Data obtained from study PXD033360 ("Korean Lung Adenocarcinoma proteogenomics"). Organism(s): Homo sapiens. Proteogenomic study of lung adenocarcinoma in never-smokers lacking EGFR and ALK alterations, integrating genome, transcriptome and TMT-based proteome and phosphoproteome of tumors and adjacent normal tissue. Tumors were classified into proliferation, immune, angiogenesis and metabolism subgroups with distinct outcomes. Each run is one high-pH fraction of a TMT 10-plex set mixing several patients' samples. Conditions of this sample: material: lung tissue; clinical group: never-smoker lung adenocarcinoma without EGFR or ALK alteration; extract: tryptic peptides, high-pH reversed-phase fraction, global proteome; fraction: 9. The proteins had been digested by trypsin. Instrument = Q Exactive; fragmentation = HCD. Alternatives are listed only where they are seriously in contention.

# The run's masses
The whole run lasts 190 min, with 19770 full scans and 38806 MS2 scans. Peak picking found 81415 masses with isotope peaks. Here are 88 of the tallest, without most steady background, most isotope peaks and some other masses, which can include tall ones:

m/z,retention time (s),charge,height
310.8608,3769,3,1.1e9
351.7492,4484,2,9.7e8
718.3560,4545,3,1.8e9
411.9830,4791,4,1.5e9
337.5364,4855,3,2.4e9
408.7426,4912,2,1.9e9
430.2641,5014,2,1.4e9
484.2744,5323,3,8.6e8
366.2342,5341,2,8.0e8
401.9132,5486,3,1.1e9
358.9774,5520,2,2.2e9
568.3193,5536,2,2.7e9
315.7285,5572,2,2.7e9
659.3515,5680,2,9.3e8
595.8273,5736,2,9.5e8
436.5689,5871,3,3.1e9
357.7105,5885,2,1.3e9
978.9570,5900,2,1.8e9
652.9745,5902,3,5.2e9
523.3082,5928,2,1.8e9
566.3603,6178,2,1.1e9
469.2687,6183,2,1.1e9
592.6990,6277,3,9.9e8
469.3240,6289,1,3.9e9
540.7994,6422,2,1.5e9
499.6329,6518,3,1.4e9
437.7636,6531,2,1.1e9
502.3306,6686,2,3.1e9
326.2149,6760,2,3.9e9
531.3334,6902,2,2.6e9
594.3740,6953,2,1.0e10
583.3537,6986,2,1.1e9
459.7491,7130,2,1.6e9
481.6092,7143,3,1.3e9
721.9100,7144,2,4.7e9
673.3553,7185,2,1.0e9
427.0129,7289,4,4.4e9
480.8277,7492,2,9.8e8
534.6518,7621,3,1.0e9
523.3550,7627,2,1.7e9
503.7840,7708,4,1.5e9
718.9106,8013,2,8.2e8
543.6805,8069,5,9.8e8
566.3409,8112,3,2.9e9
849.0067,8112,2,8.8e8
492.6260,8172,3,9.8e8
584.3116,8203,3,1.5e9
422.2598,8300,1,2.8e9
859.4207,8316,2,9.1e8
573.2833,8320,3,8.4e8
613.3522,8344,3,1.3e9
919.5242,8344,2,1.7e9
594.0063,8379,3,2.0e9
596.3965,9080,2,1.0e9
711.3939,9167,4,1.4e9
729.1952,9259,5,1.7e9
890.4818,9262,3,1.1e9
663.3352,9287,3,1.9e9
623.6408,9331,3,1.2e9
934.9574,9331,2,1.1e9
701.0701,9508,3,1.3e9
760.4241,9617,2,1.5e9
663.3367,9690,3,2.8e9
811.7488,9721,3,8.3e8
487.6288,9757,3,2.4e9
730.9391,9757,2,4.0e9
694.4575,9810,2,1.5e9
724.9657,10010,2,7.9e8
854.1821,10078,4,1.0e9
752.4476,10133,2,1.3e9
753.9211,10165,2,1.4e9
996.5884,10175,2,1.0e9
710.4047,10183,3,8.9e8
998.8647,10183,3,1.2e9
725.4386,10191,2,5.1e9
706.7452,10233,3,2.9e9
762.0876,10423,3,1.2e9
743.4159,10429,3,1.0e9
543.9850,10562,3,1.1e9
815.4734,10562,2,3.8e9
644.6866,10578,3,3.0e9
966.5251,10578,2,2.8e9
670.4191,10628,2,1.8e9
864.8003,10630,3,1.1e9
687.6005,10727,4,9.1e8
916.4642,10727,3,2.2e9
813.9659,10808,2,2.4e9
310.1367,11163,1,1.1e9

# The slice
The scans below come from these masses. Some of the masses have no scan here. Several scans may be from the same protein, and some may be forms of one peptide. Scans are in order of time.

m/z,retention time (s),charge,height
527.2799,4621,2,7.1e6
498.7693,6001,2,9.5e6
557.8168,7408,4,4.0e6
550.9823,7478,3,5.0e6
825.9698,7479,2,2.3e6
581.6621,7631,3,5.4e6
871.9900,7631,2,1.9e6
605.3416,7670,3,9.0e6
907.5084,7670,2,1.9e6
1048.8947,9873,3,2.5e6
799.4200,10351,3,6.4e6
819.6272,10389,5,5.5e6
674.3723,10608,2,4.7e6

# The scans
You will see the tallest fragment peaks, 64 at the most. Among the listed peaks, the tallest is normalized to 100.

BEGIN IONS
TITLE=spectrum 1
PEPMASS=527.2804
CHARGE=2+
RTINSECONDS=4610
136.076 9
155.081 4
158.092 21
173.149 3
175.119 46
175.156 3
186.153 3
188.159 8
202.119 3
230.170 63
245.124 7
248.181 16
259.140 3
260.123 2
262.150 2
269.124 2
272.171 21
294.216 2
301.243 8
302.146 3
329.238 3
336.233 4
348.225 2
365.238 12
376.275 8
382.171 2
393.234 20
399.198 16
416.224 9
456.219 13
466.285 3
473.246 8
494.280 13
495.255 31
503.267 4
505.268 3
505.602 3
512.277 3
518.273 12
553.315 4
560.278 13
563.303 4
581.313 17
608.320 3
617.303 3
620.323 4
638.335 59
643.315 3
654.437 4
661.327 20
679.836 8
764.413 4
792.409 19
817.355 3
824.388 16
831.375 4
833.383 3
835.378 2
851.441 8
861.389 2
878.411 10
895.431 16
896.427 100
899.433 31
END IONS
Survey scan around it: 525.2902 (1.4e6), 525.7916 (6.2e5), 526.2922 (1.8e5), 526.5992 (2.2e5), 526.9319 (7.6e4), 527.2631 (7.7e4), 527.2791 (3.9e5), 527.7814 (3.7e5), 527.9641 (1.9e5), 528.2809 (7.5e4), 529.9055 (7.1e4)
Peaks accounted for: intact tag (230.170), b4 (638.335), y1 (175.119), y1-NH3 (158.092), b1 (393.234), y7 (661.327), b6 (792.409), b3 (581.313), y4-NH3 (399.198), b2 (494.280), y5-NH3 (456.219), y6 (560.278), a1 (365.238), p-H2O++ (518.273), imm(Y) (136.076), y4 (416.224), y5 (473.246), y2-NH3 (245.124), a3 (553.315), b4-H2O (620.323), a6 (764.413), b3-H2O (563.303), internal GP (155.081), y3-NH3 (302.146), a2 (466.285), y7-H2O (643.315), y2 (262.150)
Putative peptide: [TMT6plex]-YTSGPGSR
Posterior probability: 99%
Lower-ranked matches: -

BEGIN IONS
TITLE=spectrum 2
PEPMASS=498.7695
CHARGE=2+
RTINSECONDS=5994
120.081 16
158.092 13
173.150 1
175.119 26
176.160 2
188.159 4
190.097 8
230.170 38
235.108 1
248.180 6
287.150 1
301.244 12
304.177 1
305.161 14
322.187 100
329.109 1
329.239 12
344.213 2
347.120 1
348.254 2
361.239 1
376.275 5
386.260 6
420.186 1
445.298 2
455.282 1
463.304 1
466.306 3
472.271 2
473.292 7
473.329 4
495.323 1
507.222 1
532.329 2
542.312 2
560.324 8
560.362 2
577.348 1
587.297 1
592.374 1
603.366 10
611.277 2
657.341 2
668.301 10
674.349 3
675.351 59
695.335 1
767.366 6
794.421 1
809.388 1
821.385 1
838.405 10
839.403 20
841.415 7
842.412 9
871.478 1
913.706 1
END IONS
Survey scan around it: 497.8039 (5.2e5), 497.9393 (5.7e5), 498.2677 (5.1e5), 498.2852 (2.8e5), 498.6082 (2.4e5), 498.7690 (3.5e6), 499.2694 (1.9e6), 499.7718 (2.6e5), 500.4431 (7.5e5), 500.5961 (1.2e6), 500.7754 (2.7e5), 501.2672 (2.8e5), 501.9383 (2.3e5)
Peaks accounted for: y2 (322.187), b5 (675.351), intact tag (230.170), y1 (175.119), imm(F) (120.081), y2-NH3 (305.161), y1-NH3 (158.092), b1 (329.239), a1 (301.244), y6 (668.301), b4 (560.324), b3 (473.292), b2 (386.260), b4-H2O (542.312), b5-H2O (657.341), a3 (445.298), a4 (532.329), y5 (611.277), b3-H2O (455.282), y3-NH3 (420.186), y2-H2O (304.177), internal GSSN[Deamidated] (347.120), y4-NH3 (507.222)
Putative peptide: [TMT6plex]-VGSSN[Deamidated]FR
Posterior probability: 99%
Lower-ranked matches: -

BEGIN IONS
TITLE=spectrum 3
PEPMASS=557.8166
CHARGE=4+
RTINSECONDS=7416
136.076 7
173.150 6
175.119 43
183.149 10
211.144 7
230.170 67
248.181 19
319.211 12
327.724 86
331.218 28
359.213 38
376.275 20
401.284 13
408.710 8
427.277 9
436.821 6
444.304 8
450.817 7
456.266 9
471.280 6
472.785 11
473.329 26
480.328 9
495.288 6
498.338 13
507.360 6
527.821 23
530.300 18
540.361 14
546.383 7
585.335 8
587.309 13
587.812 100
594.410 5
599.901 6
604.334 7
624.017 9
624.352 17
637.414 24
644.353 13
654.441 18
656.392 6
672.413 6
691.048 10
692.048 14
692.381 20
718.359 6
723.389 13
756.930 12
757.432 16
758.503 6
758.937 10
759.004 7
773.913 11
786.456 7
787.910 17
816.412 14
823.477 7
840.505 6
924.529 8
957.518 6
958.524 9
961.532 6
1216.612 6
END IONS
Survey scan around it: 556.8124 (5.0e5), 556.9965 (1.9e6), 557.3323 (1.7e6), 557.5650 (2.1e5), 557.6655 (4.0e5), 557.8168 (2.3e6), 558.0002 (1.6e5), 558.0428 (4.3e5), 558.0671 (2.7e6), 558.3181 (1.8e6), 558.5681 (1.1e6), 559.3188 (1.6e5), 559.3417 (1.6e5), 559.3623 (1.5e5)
Peaks accounted for: b6++ (587.812), y5++ (327.724), intact tag (230.170), y1 (175.119), b1 (359.213), y2 (331.218), y5-NH3 (637.414), y9++ (527.821), b5++ (530.300), y5 (654.441), y14+++ iso1 (624.352), b10++ (787.910), internal PMK[TMT6plex]DD (816.412), y4-NH3 (540.361), b7++ (644.353), b3 (587.309), b9++ (723.389), y5-NH3++ (319.211), b4++ (472.785), internal PL-CO (183.149), y14+++ (624.017), b2 (456.266), internal PLIR (480.328), y3-NH3 (427.277), y8-NH3 (924.529), y10++ (585.335), y3 (444.304), y7-NH3 (823.477), internal PL (211.144), internal MK[TMT6plex]D (604.334), y8++ (471.280), y7 (840.505)
Putative peptide: [TMT6plex]-EPMK[TMT6plex]DDITGEPLIRR
Posterior probability: 99%
Lower-ranked matches: -

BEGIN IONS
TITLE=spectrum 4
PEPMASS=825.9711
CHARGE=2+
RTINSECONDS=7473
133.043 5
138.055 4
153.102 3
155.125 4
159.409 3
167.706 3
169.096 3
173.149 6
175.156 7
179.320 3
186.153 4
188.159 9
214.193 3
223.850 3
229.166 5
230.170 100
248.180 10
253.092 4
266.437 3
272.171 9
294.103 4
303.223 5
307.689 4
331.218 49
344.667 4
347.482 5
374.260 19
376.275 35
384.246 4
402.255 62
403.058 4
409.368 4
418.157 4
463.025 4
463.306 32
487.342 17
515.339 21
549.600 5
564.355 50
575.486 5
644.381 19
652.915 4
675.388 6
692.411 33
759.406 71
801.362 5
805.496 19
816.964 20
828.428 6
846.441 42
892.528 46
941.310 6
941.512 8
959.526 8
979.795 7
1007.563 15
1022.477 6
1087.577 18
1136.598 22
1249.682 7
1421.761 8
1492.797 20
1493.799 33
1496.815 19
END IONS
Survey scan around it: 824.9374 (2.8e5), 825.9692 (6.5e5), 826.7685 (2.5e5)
Peaks accounted for: intact tag (230.170), b5 (759.406), b2 (402.255), y3 (564.355), b1 (331.218), y6 (892.528), b6 (846.441), y1 (376.275), y4 (692.411), y2 (463.306), y8 (1136.598), b3 (515.339), p-H2O++ (816.964), b4 (644.381), a2 (374.260), y5 (805.496), b8 (1087.577), a3 (487.342), y7 (1007.563), b7 (959.526), b7-H2O (941.512), y9 (1249.682), b6-H2O (828.428), y4-NH3 (675.388), a1 (303.223), b2-H2O (384.246)
Putative peptide: [TMT6plex]-TAIEDSIQTSK[TMT6plex]
Posterior probability: 99%
Lower-ranked matches: -

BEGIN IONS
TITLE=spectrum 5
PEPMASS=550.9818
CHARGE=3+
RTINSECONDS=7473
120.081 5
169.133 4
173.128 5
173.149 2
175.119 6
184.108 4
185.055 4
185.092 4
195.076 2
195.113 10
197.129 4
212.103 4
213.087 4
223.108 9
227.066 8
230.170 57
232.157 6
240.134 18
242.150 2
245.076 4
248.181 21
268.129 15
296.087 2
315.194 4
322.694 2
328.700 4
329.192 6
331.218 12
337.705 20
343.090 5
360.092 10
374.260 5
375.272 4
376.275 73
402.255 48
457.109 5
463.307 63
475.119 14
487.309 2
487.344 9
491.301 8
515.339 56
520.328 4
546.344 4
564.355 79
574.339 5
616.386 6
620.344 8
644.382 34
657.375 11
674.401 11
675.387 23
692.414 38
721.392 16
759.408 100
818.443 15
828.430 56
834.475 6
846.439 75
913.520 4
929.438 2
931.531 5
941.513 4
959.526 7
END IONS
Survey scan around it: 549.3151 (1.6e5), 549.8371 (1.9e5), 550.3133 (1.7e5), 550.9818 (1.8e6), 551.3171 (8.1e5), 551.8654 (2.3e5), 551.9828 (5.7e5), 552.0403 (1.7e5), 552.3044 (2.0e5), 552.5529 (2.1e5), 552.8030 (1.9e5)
The same neutral mass as scan 4, in a different charge state and at about the same time. Recurring here: scan 4's b4, b5, b6, b7, y1, y2, y3 and y4.
Peaks accounted for: b5 (759.408), y3 (564.355), b6 (846.439), y1 (376.275), y2 (463.307), intact tag (230.170), b6-H2O (828.430), b3 (515.339), b2 (402.255), y4 (692.414), b4 (644.382), y4-NH3 (675.387), y4-H2O++ (337.705), a6 (818.443), b1 (331.218), y4-H2O (674.401), a3 (487.344), internal ED-H2O (227.066), b7 (959.526), y2++ (232.157), a4 (616.386), a2 (374.260), a7 (931.531), internal ED (245.076), b7-H2O (941.513), y3-H2O (546.344), internal IQ (242.150)
Putative peptide: [TMT6plex]-TAIEDSIQTSK[TMT6plex]
Posterior probability: 99%
Lower-ranked matches: -

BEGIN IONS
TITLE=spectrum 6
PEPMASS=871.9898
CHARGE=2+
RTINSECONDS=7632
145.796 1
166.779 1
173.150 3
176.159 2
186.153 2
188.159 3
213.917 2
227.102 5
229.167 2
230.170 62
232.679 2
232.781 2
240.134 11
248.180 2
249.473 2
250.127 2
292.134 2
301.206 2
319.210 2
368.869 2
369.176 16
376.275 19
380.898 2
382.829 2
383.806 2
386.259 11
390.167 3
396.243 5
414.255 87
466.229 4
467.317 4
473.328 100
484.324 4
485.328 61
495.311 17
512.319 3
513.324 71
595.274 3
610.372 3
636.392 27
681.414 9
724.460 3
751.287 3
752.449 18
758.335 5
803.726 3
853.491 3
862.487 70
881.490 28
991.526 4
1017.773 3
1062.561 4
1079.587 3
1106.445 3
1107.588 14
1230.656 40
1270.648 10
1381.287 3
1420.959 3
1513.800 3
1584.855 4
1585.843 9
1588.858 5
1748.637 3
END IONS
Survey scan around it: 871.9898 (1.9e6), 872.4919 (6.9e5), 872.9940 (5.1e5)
Peaks accounted for: y2 (473.328), b2 (414.255), b3 (513.324), y5 (862.487), intact tag (230.170), a3 (485.328), y9 (1230.656), b7 (881.490), y3 (636.392), y1 (376.275), b6 (752.449), b3-H2O (495.311), internal PAAE (369.176), b9 (1107.588), internal PAA (240.134), a2 (386.259), b10 (1270.648), b5 (681.414), b2-H2O (396.243), internal EP (227.102), y7 (1062.561), internal PAAEP (466.229), y6 (991.526), internal PEY (390.167), internal PAAEPE (595.274), a6 (724.460), a9 (1079.587), b4 (610.372)
Putative peptide: [TMT6plex]-PSVPAAEPEYPK[TMT6plex]
Posterior probability: 99%
Lower-ranked matches: -

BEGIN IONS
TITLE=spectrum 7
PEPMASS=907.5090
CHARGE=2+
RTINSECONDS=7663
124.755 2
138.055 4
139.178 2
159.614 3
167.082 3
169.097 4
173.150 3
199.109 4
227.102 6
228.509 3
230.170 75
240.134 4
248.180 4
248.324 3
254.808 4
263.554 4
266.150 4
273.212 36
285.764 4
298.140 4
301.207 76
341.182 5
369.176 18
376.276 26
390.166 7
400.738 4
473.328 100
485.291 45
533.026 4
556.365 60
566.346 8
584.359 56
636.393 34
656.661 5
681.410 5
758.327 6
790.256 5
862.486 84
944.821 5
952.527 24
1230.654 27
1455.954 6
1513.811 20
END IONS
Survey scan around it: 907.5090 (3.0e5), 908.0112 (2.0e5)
Relative to scan 6, this peptide measures about 71.04 Da heavier. The peaks in common include that scan's y1, y2, y3, y5 and y9. Moved by the same mass: that scan's b2 to 485.291 (b3 here), b3 to 584.359 (b4 here), b4 to 681.410 (b5 here), b7 to 952.527 (b8 here).
Peaks accounted for: y2 (473.328), y5 (862.486), b1 (301.207), intact tag (230.170), a4 (556.365), b4 (584.359), b3 (485.291), a1 (273.212), y3 (636.393), y9 (1230.654), y1 (376.276), b8 (952.527), y12 (1513.811), internal PAAE (369.176), b4-H2O (566.346), internal PEY (390.166), internal EP (227.102), b5 (681.410), internal EP-CO (199.109), internal PA (169.097), internal PAA (240.134), internal AEP (298.140)
Putative peptide: [TMT6plex]-APSVPAAEPEYPK[TMT6plex]
Posterior probability: 99%
Lower-ranked matches: -

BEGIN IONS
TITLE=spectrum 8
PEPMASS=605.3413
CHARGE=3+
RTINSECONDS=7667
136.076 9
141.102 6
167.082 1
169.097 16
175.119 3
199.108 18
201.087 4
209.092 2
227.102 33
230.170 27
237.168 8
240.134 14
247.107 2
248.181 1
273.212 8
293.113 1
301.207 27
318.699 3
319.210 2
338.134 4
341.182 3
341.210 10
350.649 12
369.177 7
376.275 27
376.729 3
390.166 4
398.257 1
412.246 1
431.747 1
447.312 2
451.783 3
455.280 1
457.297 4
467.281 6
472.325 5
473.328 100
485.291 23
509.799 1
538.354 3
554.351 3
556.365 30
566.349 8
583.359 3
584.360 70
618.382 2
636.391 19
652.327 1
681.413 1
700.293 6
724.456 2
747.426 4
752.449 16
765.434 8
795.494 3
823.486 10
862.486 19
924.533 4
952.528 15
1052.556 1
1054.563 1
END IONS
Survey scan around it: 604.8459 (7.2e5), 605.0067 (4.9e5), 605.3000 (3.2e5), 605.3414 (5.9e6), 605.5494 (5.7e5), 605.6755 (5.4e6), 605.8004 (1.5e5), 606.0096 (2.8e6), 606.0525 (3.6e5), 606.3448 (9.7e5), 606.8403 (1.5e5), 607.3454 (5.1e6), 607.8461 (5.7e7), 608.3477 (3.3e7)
The same neutral mass as scan 7, in a different charge state and at about the same time. Shared peaks include scan 7's b3, b4, b5, b8, y1, y2, y3 and y5.
Peaks accounted for: y2 (473.328), b4 (584.360), internal EP (227.102), a4 (556.365), intact tag (230.170), b1 (301.207), y1 (376.275), b3 (485.291), y3 (636.391), y5 (862.486), internal EP-CO (199.108), b6 (752.449), internal PA (169.097), b8 (952.528), internal PAA (240.134), b7 (823.486), imm(Y) (136.076), y2++ (237.168), y4 (765.434), a1 (273.212), b4-H2O (566.349), internal PAAE (369.177), internal PA-CO (141.102), b3-H2O (467.281), internal PEY (390.166), y4-H2O (747.426), a8 (924.533), a3 (457.297), internal AE (201.087), a7 (795.494), y3++ (318.699), y3-H2O (618.382), a6 (724.456), internal EP-H2O (209.092), y5++ (431.747), b2 (398.257), internal EY (293.113), b5 (681.413)
Putative peptide: [TMT6plex]-APSVPAAEPEYPK[TMT6plex]
Posterior probability: 99%
Lower-ranked matches: -

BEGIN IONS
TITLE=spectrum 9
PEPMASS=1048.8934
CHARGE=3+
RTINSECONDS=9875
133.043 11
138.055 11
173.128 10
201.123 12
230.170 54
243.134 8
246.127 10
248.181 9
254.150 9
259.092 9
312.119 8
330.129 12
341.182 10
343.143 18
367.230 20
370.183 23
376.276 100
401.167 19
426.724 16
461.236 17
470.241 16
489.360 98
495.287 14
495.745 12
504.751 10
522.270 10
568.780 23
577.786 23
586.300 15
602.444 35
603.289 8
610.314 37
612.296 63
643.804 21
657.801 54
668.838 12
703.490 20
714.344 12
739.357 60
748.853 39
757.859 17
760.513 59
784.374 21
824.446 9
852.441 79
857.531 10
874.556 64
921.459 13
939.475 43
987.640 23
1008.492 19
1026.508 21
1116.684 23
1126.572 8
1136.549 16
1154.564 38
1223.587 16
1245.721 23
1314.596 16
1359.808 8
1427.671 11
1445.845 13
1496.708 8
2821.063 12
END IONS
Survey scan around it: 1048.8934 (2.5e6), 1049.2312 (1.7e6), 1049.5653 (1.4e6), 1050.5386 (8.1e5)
Peaks accounted for: y1 (376.276), y2 (489.360), b5 (852.441), y6 (874.556), b4 (739.357), y5 (760.513), b9++ (657.801), intact tag (230.170), b6 (939.475), b11-H2O++ (748.853), b8 (1154.564), b3 (610.314), y3 (602.444), y7 (987.640), y9 (1245.721), y8 (1116.684), b8-H2O++ (568.780), b4++ (370.183), b8++ (577.786), b7 (1026.508), b12-H2O++ (784.374), b1 (367.230), y4 (703.490), b7-H2O (1008.492), b6-H2O++ (461.236), b11++ (757.859), b8-H2O (1136.549), b9 (1314.596), b6++ (470.241), b5++ (426.724), b2 (495.287), b6-H2O (921.459), y11 (1445.845), internal IS (201.123), b10++ (714.344), b10 (1427.671), imm(C(cam)) (133.043), internal IS-CO (173.128), y6-NH3 (857.531), b7-H2O++ (504.751), internal EE (259.092), a5 (824.446), a8 (1126.572), internal EI (243.134), b11-H2O (1496.708)
Putative peptide: [TMT6plex]-HQDEISSQC[Carbamidomethyl]ISALSLEEINGTILK[TMT6plex] picked at isotope +1
Posterior probability: 99%
Lower-ranked matches: -

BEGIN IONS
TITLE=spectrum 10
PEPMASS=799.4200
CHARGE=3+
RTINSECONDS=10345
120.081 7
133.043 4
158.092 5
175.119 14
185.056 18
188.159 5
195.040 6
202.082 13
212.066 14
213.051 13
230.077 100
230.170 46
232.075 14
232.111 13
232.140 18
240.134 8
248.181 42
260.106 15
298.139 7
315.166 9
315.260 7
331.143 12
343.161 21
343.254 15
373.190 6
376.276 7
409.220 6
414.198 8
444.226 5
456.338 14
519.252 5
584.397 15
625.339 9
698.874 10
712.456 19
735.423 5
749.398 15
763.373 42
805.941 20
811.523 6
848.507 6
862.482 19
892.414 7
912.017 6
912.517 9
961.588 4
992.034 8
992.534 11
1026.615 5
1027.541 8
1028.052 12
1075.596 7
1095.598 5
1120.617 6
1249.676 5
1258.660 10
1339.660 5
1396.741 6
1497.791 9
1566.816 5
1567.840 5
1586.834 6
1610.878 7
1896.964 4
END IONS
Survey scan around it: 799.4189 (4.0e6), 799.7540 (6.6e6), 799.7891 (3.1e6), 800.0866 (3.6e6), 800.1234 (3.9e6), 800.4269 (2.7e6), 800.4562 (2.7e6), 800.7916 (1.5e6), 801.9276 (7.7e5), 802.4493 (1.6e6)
Peaks accounted for: b2 (230.077), intact tag (230.170), y7 (763.373), b3 (343.161), y12++ (805.941), y13++ (862.482), y2 (232.140), y11++ (749.398), internal C[Carbamidomethyl]V (260.106), internal AC[Carbamidomethyl] (232.075), y1 (175.119), b2-H2O (212.066), b2-NH3 (213.051), a2 (202.082), internal C[Carbamidomethyl]V-CO (232.111), internal AC[Carbamidomethyl]V (331.143), y15++ iso1 (992.534), y10++ (698.874), y11 (1497.791), y14++ iso1 (912.517), a3 (315.166), y9++ (625.339), y16++ (1027.541), y15++ (992.034), b4 (414.198), imm(F) (120.081), y8 (892.414), y12 (1610.878), y14++ (912.017), internal C[Carbamidomethyl]VI (373.190), y10 (1396.741), internal IAC[Carbamidomethyl]V (444.226), internal TFK[TMT6plex]E (735.423), y1-NH3 (158.092), y9 (1249.676), y5 (519.252), imm(C(cam)) (133.043)
Putative peptide: DNIAC[Carbamidomethyl]VILTFK[TMT6plex]EPFGTEGR
Posterior probability: 99%
Lower-ranked matches: -

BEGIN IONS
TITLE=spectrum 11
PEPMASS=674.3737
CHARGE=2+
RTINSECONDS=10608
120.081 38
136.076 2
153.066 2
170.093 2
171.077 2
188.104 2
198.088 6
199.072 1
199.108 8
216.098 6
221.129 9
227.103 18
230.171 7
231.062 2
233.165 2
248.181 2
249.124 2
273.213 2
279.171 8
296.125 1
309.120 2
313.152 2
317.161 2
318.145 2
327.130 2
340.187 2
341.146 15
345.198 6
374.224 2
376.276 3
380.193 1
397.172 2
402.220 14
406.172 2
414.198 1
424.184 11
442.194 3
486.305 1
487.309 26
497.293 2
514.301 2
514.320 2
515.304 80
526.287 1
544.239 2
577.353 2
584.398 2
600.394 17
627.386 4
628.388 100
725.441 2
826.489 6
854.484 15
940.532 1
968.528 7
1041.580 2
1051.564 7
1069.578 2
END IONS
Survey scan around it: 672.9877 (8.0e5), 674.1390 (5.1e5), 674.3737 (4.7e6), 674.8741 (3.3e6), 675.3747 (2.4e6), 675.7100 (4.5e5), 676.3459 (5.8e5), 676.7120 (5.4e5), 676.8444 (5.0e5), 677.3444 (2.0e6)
Peaks accounted for: b4 (628.388), b3 (515.304), imm(F) (120.081), a3 (487.309), internal PE (227.103), a4 (600.394), b6 (854.484), internal PEN (341.146), b2 (402.220), internal TF-CO (221.129), internal PE-CO (199.108), y2 (279.171), intact tag (230.171), b7 (968.528), b8-H2O (1051.564), a6 (826.489), internal NT (216.098), b1 (345.198), internal NT-H2O (198.088), internal PENT (442.194), b5 (725.441), b8 (1069.578), internal TF (249.124), a8 (1041.580), internal NT-CO (188.104), b3-H2O (497.293), internal LPE (340.187), a2 (374.224), a7 (940.532)
Putative peptide: [TMT6plex]-DGLLPENTFI
Posterior probability: 99%
Lower-ranked matches: -

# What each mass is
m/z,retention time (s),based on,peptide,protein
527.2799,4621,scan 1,[TMT6plex]-YTSGPGSR,KRT8 (or a close relative)
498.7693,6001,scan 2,[TMT6plex]-VGSSN[Deamidated]FR,KRT8 (or a close relative)
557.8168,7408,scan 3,[TMT6plex]-EPMK[TMT6plex]DDITGEPLIRR,AK2
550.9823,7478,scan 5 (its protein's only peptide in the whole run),[TMT6plex]-TAIEDSIQTSK[TMT6plex],SAMD9 (rests on one peptide)
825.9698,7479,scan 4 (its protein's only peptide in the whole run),[TMT6plex]-TAIEDSIQTSK[TMT6plex],SAMD9 (rests on one peptide)
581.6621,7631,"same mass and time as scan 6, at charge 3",[TMT6plex]-PSVPAAEPEYPK[TMT6plex],AK2
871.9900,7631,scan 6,[TMT6plex]-PSVPAAEPEYPK[TMT6plex],AK2
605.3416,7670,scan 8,[TMT6plex]-APSVPAAEPEYPK[TMT6plex],AK2
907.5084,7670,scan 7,[TMT6plex]-APSVPAAEPEYPK[TMT6plex],AK2
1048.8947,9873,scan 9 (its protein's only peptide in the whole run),[TMT6plex]-HQDEISSQC[Carbamidomethyl]ISALSLEEINGTILK[TMT6plex] picked at isotope +1,SAMD9 (rests on one peptide)
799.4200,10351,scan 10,DNIAC[Carbamidomethyl]VILTFK[TMT6plex]EPFGTEGR,G6PD
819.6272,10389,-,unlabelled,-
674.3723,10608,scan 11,[TMT6plex]-DGLLPENTFI,G6PD

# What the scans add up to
- Scans 1 and 2: 2 peptides of Keratin, type II cytoskeletal 8 (KRT8, P05787). These scans cover residues 25-32 and 41-47 of its 483 residues.
- Scans 3, 6, 7 and 8: 3 peptides of Adenylate kinase 2, mitochondrial (AK2, P54819). These scans cover residues 2-14 and 161-175 of its 239 residues.
- Scans 4, 5 and 9: 2 peptides of Sterile alpha motif domain-containing protein 9 (SAMD9, Q5K651). These scans cover residues 77-87 and 597-620 of its 1589 residues.
- Scans 10 and 11: 2 peptides of Glucose-6-phosphate 1-dehydrogenase (G6PD, P11413). These scans cover residues 58-67 and 228-246 of its 515 residues.